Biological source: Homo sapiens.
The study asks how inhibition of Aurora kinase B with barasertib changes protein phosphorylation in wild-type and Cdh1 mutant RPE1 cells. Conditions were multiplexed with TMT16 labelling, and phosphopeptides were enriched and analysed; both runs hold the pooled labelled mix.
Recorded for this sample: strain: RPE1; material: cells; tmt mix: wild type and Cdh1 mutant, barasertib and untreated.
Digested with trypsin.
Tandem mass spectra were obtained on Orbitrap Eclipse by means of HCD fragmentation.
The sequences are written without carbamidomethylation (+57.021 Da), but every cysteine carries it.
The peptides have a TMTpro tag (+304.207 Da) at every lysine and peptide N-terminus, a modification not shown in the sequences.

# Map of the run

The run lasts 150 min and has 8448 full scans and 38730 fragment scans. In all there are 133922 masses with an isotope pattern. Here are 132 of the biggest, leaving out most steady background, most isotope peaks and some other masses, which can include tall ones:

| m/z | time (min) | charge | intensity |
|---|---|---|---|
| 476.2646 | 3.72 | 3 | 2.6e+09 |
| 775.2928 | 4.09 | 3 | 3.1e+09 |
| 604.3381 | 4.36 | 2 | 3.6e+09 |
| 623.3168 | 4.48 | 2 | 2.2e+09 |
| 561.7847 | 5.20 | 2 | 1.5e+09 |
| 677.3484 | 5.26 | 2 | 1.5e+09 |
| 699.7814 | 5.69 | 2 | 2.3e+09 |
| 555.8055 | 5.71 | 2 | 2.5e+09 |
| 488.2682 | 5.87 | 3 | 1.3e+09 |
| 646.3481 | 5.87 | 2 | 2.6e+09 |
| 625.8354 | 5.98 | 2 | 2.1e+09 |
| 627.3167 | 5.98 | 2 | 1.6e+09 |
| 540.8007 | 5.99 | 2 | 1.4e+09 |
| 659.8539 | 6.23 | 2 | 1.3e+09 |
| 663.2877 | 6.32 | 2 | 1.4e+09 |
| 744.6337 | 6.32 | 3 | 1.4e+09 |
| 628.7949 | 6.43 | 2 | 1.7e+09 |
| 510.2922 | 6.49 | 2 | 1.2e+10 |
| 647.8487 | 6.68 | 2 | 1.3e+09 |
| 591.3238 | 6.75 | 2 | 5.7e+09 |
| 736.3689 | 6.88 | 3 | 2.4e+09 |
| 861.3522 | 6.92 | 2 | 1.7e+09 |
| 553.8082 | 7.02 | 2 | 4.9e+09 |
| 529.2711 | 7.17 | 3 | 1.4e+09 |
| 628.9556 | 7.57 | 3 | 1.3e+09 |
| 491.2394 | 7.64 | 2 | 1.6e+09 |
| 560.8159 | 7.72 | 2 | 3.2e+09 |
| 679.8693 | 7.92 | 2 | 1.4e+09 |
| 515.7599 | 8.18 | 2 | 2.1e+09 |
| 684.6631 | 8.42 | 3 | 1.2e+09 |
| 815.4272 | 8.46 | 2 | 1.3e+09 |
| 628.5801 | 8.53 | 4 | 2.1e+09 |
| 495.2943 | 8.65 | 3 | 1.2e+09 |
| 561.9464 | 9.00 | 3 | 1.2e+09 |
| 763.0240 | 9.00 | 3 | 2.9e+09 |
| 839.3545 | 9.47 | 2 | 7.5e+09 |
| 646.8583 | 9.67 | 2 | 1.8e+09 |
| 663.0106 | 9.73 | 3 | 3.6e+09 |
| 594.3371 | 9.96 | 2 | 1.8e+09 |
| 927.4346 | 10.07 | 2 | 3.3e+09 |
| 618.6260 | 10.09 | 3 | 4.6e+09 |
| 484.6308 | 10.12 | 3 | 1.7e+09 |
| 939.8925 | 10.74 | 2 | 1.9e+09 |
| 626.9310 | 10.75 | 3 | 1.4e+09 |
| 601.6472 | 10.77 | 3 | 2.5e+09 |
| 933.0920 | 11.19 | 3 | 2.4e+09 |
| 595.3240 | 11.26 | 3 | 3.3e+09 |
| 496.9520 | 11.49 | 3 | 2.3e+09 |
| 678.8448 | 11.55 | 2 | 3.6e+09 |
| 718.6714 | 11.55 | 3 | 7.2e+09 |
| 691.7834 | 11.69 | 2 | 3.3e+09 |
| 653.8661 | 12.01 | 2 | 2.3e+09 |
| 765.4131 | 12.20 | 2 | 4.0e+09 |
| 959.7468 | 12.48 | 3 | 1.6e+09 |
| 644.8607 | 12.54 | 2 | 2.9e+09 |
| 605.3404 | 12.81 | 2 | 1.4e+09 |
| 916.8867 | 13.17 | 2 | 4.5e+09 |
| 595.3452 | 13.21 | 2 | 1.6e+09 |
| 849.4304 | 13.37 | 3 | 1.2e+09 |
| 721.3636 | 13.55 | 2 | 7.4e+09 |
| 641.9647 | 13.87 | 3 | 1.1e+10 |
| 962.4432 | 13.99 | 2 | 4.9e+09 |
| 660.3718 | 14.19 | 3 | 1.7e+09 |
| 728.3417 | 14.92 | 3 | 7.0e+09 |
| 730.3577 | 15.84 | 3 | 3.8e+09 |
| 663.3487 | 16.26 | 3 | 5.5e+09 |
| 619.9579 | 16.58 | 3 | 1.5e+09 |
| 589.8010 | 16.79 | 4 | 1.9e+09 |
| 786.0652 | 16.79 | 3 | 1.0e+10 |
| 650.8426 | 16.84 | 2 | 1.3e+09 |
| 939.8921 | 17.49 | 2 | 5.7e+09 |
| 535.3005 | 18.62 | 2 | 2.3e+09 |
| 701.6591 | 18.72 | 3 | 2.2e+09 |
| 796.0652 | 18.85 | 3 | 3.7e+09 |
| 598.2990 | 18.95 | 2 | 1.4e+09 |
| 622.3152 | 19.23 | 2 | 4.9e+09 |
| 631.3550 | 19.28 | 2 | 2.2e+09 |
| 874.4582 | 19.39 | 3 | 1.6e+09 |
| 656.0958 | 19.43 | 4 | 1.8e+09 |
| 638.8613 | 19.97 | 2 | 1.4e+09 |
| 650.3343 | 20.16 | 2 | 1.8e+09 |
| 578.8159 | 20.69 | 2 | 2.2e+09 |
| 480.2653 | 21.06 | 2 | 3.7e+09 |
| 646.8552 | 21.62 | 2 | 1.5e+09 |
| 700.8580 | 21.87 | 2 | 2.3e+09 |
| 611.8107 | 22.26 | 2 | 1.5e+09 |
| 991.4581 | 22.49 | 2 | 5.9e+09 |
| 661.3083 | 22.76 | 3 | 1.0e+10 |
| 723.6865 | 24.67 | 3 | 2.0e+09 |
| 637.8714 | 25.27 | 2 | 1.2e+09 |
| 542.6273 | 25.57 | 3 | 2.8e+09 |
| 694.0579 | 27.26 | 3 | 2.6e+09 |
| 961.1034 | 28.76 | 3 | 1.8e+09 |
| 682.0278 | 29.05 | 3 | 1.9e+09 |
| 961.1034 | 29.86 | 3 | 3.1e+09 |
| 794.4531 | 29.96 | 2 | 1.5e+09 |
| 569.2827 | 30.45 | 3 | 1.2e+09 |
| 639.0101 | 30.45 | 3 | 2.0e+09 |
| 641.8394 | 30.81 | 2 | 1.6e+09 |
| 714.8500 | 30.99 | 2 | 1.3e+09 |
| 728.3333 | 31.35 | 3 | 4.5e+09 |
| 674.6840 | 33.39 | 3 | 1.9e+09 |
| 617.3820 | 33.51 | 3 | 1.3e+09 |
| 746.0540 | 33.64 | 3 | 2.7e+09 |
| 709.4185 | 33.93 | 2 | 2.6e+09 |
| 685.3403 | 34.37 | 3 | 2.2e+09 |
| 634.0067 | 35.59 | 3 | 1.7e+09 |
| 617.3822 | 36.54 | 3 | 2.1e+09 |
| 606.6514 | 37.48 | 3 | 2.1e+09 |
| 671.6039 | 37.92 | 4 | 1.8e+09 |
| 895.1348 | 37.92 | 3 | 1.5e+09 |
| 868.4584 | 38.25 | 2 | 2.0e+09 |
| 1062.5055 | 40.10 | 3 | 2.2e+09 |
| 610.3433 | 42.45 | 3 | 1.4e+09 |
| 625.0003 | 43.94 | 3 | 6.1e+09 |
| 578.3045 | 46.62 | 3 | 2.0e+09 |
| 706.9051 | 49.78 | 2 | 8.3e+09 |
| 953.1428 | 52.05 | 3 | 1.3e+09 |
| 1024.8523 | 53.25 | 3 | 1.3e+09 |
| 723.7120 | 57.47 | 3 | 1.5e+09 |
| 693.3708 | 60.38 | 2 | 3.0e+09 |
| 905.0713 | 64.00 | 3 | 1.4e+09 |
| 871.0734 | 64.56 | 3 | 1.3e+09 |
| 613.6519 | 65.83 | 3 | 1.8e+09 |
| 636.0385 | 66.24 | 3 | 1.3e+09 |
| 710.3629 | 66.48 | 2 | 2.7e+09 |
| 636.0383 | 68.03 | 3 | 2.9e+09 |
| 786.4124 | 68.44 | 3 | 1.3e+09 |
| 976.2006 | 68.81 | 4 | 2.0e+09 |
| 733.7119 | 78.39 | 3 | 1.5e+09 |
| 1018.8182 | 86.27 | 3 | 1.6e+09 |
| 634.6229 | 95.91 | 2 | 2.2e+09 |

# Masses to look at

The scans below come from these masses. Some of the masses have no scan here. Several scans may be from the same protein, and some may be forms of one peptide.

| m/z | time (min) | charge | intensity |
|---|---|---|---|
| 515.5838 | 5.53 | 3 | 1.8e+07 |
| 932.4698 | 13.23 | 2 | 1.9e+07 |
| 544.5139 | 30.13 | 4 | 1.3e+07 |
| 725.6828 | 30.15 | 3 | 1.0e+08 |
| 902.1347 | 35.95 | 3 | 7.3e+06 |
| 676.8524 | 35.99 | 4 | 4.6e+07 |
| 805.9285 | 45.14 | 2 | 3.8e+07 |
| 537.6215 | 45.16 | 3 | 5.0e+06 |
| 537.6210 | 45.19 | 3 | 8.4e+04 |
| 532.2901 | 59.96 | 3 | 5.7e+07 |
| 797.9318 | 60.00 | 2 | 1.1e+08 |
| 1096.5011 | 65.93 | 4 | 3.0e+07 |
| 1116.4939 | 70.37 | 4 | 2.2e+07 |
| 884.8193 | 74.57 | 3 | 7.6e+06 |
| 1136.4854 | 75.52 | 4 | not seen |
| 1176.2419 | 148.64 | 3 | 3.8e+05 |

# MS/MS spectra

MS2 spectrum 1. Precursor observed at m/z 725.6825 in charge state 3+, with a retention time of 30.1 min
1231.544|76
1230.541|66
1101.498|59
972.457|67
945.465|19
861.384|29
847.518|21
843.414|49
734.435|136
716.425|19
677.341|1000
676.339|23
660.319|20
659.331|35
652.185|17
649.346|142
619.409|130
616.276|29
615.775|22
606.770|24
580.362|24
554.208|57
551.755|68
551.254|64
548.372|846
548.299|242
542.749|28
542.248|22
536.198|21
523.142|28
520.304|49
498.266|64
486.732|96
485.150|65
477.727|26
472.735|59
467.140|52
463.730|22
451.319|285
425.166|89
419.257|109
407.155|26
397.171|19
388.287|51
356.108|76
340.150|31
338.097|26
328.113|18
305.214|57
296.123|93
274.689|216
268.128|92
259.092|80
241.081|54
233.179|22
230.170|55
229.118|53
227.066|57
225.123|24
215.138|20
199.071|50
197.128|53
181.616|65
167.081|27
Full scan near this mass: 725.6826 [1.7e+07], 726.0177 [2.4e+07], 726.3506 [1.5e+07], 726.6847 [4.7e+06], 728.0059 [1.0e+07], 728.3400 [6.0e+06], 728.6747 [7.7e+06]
Ions assigned:
451.319: y1 +K
548.372: y2 +P
274.689: y2++
619.409: y3 +A
734.435: y4 +D
847.518: y5 +I
419.257: b1 +N
548.299: b2 +E
677.341: b3 +E
716.425: y4-H2O
659.331: b3-H2O
660.319: b3-NH3
843.414: b5-H3PO4
972.457: b6-H3PO4
1101.498: b7-H3PO4
1230.541: b8-H3PO4
520.304: a2
649.346: a3
229.118: internal ID
241.081: internal EE-H2O
259.092: internal EE
523.142: internal EEPS(ph)
652.185: internal PS(ph)EEE
305.214: intact tag
1231.544: b8-H3PO4 iso1
Peptide candidates:
#1 NEEPS(ph)EEEIDAPK - near certain, 99%

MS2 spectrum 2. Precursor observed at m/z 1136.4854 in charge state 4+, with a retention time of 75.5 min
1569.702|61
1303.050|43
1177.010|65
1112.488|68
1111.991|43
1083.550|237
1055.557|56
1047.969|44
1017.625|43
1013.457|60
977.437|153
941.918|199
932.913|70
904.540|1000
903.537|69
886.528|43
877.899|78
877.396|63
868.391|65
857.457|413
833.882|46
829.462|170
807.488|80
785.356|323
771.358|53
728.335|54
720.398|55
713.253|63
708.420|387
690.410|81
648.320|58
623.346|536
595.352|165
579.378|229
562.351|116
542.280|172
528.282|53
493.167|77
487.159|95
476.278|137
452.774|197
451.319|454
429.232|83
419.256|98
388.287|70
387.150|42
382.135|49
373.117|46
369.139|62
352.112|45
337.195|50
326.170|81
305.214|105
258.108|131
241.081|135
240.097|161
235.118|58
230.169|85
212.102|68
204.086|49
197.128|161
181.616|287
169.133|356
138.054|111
Ions assigned:
451.319: y1 +K
579.378: y2 +Q
708.420: y3 +E
807.488: y4 +V
904.540: y5 +P
452.774: y5++
1017.625: y6 +I
1111.991: y15++
419.256: b1 +N
476.278: b2 +G
623.346: b3 +F
720.398: b4 +P
857.457: b5 +H
429.232: b5++
1083.550: b7 +PE
542.280: b7++
648.320: b9++ +PD
728.335: b10++ +C
1569.702: b11 +N
785.356: b11++
833.882: b12++ +P
877.396: b13++ +S
941.918: b14++ +E
977.437: b15++ +A
562.351: y2-NH3
690.410: y3-H2O
886.528: y5-H2O
868.391: b13-H2O++
932.913: b14-H2O++
595.352: a3
829.462: a5
1055.557: a7
169.133: internal PV-CO
197.128: internal PV
212.102: internal NP
235.118: internal PH
240.097: internal EQ-H2O
258.108: internal EQ
326.170: internal PVE
369.139: internal EQE-H2O
373.117: internal PDC
387.150: internal EQE
487.159: internal PDCN
713.253: internal PEPDCN
305.214: intact tag
877.899: b13++ iso1
1112.488: y15++ iso1
Peptide candidates:
#1 NGFPHPEPDCNPSEAAS(ph)EES(ph)NS(ph)EIEQEIPVEQK - likely, 80%

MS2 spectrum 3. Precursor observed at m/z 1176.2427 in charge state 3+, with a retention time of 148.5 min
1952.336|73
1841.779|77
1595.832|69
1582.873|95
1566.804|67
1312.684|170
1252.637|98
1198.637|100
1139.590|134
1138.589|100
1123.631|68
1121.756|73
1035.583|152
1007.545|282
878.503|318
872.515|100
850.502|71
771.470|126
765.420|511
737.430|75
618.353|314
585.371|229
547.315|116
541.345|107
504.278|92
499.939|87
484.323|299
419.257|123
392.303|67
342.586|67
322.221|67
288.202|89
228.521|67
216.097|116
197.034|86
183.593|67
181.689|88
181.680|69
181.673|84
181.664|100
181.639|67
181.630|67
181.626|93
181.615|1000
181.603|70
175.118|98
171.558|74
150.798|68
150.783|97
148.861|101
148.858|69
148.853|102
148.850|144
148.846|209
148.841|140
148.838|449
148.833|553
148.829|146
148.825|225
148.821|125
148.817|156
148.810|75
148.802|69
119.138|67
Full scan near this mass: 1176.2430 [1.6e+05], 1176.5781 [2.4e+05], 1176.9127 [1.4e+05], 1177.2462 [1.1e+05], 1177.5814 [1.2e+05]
Ions assigned:
175.118: y1 +R
288.202: y2 +L
484.323: y4 +PV
585.371: y5 +T
771.470: y7 +SV
872.515: y8 +T
1035.583: y9 +Y
1198.637: y10 +Y
1312.684: y11 +N
419.257: b1 +N
547.315: b2 +Q
618.353: b3 +A
765.420: b4 +F
878.503: b5 +I
1007.545: b6 +E
1138.589: b7 +M
1252.637: b8 +N
1595.832: y14-CH4SO
1139.590: b7 iso1
Peptide candidates:
#1 NQAFIEMNTEEAANTM(ox)VNYYTSVTPVLR - near certain, 98%

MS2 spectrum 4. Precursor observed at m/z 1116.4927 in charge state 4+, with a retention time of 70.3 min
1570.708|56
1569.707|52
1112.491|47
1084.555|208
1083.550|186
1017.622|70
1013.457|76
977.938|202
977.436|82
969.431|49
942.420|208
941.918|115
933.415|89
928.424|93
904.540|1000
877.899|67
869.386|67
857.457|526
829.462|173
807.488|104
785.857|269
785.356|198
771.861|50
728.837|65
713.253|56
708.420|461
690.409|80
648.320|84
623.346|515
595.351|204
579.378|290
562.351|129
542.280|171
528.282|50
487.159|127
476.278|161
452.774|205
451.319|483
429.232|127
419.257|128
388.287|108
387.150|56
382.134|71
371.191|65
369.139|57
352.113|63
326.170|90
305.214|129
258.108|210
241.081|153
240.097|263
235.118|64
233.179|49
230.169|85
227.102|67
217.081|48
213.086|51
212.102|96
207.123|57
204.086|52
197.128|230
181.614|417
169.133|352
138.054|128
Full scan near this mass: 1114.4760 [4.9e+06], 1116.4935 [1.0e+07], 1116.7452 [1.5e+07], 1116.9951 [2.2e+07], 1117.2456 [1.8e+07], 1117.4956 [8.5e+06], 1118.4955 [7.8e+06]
Ions assigned:
451.319: y1 +K
579.378: y2 +Q
708.420: y3 +E
807.488: y4 +V
904.540: y5 +P
452.774: y5++
1017.622: y6 +I
419.257: b1 +N
476.278: b2 +G
623.346: b3 +F
857.457: b5 +PH
429.232: b5++
1083.550: b7 +PE
542.280: b7++
648.320: b9++ +PD
1569.707: b11 +CN
785.356: b11++
941.918: b14++ +PSE
977.436: b15++ +A
562.351: y2-NH3
690.409: y3-H2O
933.415: b14-NH3++
595.351: a3
829.462: a5
169.133: internal PV-CO
197.128: internal PV
207.123: internal PH-CO
212.102: internal NP
213.086: internal PD
217.081: internal SE
227.102: internal PE
235.118: internal PH
240.097: internal EQ-H2O
258.108: internal EQ
326.170: internal PVE
369.139: internal EQE-H2O
371.191: internal IEQ
387.150: internal EQE
487.159: internal PDCN
713.253: internal PEPDCN
305.214: intact tag
785.857: b11++ iso1
942.420: b14++ iso1
1084.555: b7 iso1
1570.708: b11 iso1
Peptide candidates:
#1 NGFPHPEPDCNPSEAAS(ph)EES(ph)NSEIEQEIPVEQK - long shot, 30%
#2 NGFPHPEPDCNPSEAAS(ph)EESNS(ph)EIEQEIPVEQK - long shot, 30%
#3 NGFPHPEPDCNPSEAASEES(ph)NS(ph)EIEQEIPVEQK - long shot, 30%

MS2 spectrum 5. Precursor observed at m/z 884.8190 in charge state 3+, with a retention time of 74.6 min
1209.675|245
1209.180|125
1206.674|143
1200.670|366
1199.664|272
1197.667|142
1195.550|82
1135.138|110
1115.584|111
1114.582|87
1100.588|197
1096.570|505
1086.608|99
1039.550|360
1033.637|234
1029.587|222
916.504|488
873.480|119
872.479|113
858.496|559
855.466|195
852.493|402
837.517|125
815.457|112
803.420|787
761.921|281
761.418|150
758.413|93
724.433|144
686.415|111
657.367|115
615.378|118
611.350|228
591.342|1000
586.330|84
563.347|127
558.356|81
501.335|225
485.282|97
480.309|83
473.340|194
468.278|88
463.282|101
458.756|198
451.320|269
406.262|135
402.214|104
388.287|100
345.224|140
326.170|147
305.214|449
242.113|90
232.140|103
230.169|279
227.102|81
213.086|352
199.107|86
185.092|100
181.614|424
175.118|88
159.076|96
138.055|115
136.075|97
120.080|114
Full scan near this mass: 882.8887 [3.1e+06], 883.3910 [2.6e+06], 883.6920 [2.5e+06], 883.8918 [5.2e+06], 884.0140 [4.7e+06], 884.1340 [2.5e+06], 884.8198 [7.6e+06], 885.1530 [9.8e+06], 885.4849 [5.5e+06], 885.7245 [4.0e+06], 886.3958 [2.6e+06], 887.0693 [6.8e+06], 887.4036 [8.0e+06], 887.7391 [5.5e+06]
Ions assigned:
451.320: y1 +K
611.350: y2 +C
724.433: y3 +L
837.517: y4 +L
1033.637: y6 +PV
501.335: b2 +PV
558.356: b3 +G
615.378: b4 +G
686.415: b5 +A
815.457: b6 +E
872.479: b7 +G
1100.588: b9 +VE
1199.664: b10 +V
761.418: b13-H3PO4++
473.340: a2
326.170: internal EVP
305.214: intact tag
873.480: b7 iso1
1200.670: b10 iso1
Peptide candidates:
#1 PVGGAEGVEVPRS(ph)PVLLCK - near certain, 99%

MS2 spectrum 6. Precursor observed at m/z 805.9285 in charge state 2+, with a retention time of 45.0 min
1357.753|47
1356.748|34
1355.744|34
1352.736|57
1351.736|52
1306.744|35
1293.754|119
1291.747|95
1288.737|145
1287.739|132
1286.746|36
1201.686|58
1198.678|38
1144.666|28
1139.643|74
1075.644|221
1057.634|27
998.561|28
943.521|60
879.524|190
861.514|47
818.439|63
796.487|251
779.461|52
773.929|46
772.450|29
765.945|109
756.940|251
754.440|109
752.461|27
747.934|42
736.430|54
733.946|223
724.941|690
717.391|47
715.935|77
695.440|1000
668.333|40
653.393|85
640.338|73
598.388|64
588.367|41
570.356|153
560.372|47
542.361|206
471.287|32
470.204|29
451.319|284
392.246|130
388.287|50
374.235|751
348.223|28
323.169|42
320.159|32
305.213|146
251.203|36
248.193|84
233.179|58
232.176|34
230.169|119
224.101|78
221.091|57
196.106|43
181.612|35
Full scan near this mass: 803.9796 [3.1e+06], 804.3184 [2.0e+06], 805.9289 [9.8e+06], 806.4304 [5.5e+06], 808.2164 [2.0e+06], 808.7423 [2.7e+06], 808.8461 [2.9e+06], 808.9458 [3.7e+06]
Ions assigned:
451.319: y1 +K
598.388: y2 +F
695.440: y3 +P
796.487: y4 +T
943.521: y5 +M(ox)
1139.643: y7 +PV
668.333: b3 +S(ph)PV
779.461: y4-NH3
879.524: y5-CH4SO
1075.644: y7-CH4SO
471.287: b2-H3PO4
570.356: b3-H3PO4
717.391: b4-H3PO4
818.439: b5-H3PO4
640.338: a3
756.940: precursor-H3PO4++
773.929: precursor-CH4SO++
305.213: intact tag
Peptide candidates:
#1 S(ph)PVM(ox)TPFK - near certain, 99%

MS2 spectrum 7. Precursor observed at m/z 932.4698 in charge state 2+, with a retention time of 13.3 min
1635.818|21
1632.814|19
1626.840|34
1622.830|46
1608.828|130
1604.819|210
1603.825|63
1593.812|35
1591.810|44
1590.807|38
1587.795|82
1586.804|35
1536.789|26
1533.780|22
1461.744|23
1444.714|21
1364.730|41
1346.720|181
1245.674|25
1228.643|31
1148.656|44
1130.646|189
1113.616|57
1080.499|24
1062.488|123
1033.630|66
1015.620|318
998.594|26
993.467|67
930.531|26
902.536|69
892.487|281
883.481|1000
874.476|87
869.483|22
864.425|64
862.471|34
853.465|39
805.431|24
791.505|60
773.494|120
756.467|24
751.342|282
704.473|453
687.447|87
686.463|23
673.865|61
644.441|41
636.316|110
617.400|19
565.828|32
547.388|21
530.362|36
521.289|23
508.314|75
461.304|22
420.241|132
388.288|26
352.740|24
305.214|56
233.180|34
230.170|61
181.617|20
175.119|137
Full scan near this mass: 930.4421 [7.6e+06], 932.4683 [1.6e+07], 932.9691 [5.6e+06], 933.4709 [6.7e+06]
Ions assigned:
175.119: y1 +R
704.473: y3 +PK
420.241: b1 +D
521.289: b2 +T
636.316: b3 +D
751.342: b4 +D
864.425: b5 +I
993.467: b6 +E
686.463: y3-H2O
687.447: y3-NH3
773.494: y4-H3PO4
853.465: y4-H2O
902.536: y5-H3PO4
1015.620: y6-H3PO4
508.314: y6-H3PO4++
1130.646: y7-H3PO4
565.828: y7-H3PO4++
1245.674: y8-H3PO4
1346.720: y9-H3PO4
673.865: y9-H3PO4++
1062.488: b7-H3PO4
883.481: precursor-H3PO4++
530.362: internal PK
305.214: intact tag
Peptide candidates:
#1 DTDDIES(ph)PKR - near certain, 99%

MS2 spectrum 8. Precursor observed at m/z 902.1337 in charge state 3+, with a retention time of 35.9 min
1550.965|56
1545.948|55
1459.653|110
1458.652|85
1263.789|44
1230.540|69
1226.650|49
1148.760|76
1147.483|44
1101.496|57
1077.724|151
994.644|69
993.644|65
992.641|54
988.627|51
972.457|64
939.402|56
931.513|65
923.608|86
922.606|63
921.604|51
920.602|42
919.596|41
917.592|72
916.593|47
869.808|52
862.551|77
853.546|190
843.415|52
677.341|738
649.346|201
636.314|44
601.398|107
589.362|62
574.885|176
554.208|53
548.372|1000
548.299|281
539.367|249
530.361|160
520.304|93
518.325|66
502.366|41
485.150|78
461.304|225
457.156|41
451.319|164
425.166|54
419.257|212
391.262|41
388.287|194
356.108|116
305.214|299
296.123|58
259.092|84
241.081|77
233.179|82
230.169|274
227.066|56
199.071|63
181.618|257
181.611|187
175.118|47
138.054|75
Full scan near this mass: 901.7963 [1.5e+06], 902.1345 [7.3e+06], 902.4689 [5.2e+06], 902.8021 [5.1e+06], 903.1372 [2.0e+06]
Compared with scan 1, the neutral mass is about 529.35 Da heavier. Shared peaks include scan 1's b1, b2, b3, y1 and y2. Shifted by that mass, divided by the ion's charge: scan 1's y2++ to 539.367 (y4++ here), y3 to 1148.760 (y5 here), y4 to 1263.789 (y6 here).
Ions assigned:
451.319: y1 +K
548.372: y2 +P
1077.724: y4 +PK
539.367: y4++
1148.760: y5 +A
574.885: y5++
1263.789: y6 +D
419.257: b1 +N
548.299: b2 +E
677.341: b3 +E
530.361: y2-H2O
843.415: b5-H3PO4
972.457: b6-H3PO4
1101.496: b7-H3PO4
1230.540: b8-H3PO4
1458.652: b10-H3PO4
391.262: a1
520.304: a2
649.346: a3
241.081: internal EE-H2O
259.092: internal EE
601.398: internal APK
305.214: intact tag
1459.653: b10-H3PO4 iso1
Peptide candidates:
#1 NEEPS(ph)EEEIDAPKPK - near certain, 99%

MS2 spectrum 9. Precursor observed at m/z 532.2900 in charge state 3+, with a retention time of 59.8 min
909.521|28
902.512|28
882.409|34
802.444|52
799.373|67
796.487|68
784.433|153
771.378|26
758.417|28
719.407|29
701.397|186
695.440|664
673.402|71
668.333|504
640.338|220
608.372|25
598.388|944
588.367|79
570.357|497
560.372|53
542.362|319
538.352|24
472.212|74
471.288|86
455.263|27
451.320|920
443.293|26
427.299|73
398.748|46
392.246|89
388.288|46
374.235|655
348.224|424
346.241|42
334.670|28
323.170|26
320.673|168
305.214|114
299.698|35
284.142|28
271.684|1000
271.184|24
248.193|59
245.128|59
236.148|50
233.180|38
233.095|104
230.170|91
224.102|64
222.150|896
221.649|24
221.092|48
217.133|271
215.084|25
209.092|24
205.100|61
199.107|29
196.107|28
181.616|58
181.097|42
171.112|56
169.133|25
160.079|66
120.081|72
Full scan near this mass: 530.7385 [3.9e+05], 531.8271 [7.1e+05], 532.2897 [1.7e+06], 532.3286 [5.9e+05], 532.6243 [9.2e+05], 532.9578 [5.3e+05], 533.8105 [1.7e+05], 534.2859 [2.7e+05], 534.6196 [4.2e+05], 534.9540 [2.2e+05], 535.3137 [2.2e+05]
Relative to scan 6, this peptide measures about 15.99 Da lighter. Recurring here: scan 6's b3, y1, y2, y3 and y4.
Ions assigned:
451.320: y1 +K
598.388: y2 +F
299.698: y2++
695.440: y3 +P
348.224: y3++
796.487: y4 +T
398.748: y4++
472.212: b1 +S(ph)
668.333: b3 +PV
799.373: b4 +M
909.521: y5-H2O
455.263: y5-H2O++
471.288: b2-H3PO4
570.357: b3-H3PO4
701.397: b4-H3PO4
802.444: b5-H3PO4
882.409: b5-H2O
640.338: a3
771.378: a4
171.112: internal TP-CO
181.097: internal TP-H2O
199.107: internal TP
205.100: internal MT-CO
215.084: internal MT-H2O
217.133: internal PF-CO
233.095: internal MT
245.128: internal PF
120.081: imm F
305.214: intact tag
Peptide candidates:
#1 S(ph)PVMTPFK - near certain, 99%

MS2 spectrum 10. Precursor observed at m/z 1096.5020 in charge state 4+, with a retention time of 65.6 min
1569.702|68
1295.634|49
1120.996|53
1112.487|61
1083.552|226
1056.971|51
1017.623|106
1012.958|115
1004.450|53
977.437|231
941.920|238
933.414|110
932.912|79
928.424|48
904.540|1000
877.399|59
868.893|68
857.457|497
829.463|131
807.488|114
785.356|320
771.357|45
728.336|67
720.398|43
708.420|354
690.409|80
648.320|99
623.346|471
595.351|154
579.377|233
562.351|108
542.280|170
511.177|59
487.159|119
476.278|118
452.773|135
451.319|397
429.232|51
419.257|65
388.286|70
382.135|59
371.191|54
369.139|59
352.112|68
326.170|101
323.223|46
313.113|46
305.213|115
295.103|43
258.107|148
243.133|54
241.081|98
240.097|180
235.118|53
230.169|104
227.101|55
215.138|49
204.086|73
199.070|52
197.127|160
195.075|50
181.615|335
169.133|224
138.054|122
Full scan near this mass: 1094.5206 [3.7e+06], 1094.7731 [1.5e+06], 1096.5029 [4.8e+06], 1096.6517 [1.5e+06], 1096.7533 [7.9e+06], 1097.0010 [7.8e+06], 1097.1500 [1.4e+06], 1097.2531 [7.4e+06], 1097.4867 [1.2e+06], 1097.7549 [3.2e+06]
Ions assigned:
451.319: y1 +K
579.377: y2 +Q
708.420: y3 +E
807.488: y4 +V
904.540: y5 +P
452.773: y5++
1017.623: y6 +I
419.257: b1 +N
476.278: b2 +G
623.346: b3 +F
720.398: b4 +P
857.457: b5 +H
429.232: b5++
1083.552: b7 +PE
542.280: b7++
1295.634: b9 +PD
648.320: b9++
728.336: b10++ +C
1569.702: b11 +N
785.356: b11++
877.399: b13++ +PS
941.920: b14++ +E
977.437: b15++ +A
1012.958: b16++ +A
1120.996: b18++ +SE
562.351: y2-NH3
690.409: y3-H2O
868.893: b13-NH3++
932.912: b14-H2O++
933.414: b14-NH3++
1004.450: b16-NH3++
1112.487: b18-NH3++
595.351: a3
829.463: a5
169.133: internal PV-CO
197.127: internal PV
215.138: internal EI-CO
227.101: internal PE
235.118: internal PH
240.097: internal EQ-H2O
243.133: internal EI
258.107: internal EQ
326.170: internal PVE
371.191: internal IEQ
487.159: internal PDCN
305.213: intact tag
Peptide candidates:
#1 NGFPHPEPDCNPSEAASEES(ph)NSEIEQEIPVEQK - toss-up, 45%
#2 NGFPHPEPDCNPSEAASEESNS(ph)EIEQEIPVEQK - toss-up, 45%
#3 NGFPHPEPDCNPSEAAS(ph)EESNSEIEQEIPVEQK - long shot, 5%

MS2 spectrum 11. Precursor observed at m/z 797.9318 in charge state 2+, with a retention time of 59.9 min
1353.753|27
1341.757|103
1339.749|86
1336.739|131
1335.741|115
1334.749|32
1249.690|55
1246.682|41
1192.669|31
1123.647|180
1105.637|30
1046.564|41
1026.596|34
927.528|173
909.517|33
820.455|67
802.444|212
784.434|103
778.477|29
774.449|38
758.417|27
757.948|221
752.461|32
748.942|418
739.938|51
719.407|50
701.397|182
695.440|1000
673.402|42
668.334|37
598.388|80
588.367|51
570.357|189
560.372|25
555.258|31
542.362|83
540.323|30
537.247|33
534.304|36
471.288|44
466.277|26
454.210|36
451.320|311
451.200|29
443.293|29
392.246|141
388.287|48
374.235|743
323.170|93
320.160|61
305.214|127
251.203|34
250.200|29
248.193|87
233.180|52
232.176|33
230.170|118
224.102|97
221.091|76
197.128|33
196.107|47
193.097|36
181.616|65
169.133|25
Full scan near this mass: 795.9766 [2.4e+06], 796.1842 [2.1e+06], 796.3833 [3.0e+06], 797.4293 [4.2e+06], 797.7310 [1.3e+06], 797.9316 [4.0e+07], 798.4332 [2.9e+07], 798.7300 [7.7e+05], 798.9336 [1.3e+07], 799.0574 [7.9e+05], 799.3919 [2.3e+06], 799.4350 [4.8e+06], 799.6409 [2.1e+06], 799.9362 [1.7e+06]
The same neutral mass as scan 9, at another charge and at about the same time. Shared peaks include that scan's b3, y1, y2 and y3.
Ions assigned:
451.320: y1 +K
598.388: y2 +F
695.440: y3 +P
927.528: y5 +MT
1026.596: y6 +V
1123.647: y7 +P
668.334: b3 +S(ph)PV
778.477: y4-H2O
909.517: y5-H2O
1105.637: y7-H2O
471.288: b2-H3PO4
570.357: b3-H3PO4
701.397: b4-H3PO4
802.444: b5-H3PO4
1046.564: b7-H3PO4
748.942: precursor-H3PO4++
169.133: internal PV-CO
197.128: internal PV
305.214: intact tag
Peptide candidates:
#1 S(ph)PVMTPFK - near certain, 99%

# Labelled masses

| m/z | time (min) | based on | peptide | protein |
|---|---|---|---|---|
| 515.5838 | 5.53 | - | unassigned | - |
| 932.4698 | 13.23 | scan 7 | DTDDIES(ph)PKR | LIMCH1 |
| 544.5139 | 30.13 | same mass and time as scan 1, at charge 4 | NEEPS(ph)EEEIDAPK | DDX21 |
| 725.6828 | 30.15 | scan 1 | NEEPS(ph)EEEIDAPK | DDX21 |
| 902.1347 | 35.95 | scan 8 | NEEPS(ph)EEEIDAPKPK | DDX21 |
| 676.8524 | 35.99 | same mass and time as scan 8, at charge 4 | NEEPS(ph)EEEIDAPKPK | DDX21 |
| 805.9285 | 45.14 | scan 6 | S(ph)PVM(ox)TPFK | a variant or close relative of LIMCH1 |
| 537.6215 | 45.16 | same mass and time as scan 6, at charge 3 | S(ph)PVM(ox)TPFK | a variant or close relative of LIMCH1 |
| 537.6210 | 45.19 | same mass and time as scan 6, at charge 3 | S(ph)PVM(ox)TPFK | a variant or close relative of LIMCH1 |
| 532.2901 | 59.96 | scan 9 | S(ph)PVMTPFK | a variant or close relative of LIMCH1 |
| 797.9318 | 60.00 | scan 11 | S(ph)PVMTPFK | a variant or close relative of LIMCH1 |
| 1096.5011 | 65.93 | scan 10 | NGFPHPEPDCNPSEAASEES(ph)NSEIEQEIPVEQK (site uncertain) | DDX21 |
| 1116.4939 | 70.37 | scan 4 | NGFPHPEPDCNPSEAAS(ph)EES(ph)NSEIEQEIPVEQK (site uncertain) | DDX21 |
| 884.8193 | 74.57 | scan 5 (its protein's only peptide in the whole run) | PVGGAEGVEVPRS(ph)PVLLCK | AFAP1L1 (rests on one peptide) |
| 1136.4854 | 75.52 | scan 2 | NGFPHPEPDCNPSEAAS(ph)EES(ph)NS(ph)EIEQEIPVEQK (uncertain) | DDX21, if the peptide is right |
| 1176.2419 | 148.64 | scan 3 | NQAFIEMNTEEAANTM(ox)VNYYTSVTPVLR | PTBP1 |

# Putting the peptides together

- Scans 1, 4, 8 and 10: 3 peptides of Nucleolar RNA helicase 2 (DDX21, Q9NR30). These scans cover residues 117-131 and 152-184 of its 783 residues. Scan 2 may belong here too.
- Scans 6, 7, 9 and 11: 2 peptides of LIM and calponin homology domains-containing protein 1 (LIMCH1, Q9UPQ0) or of its close relatives.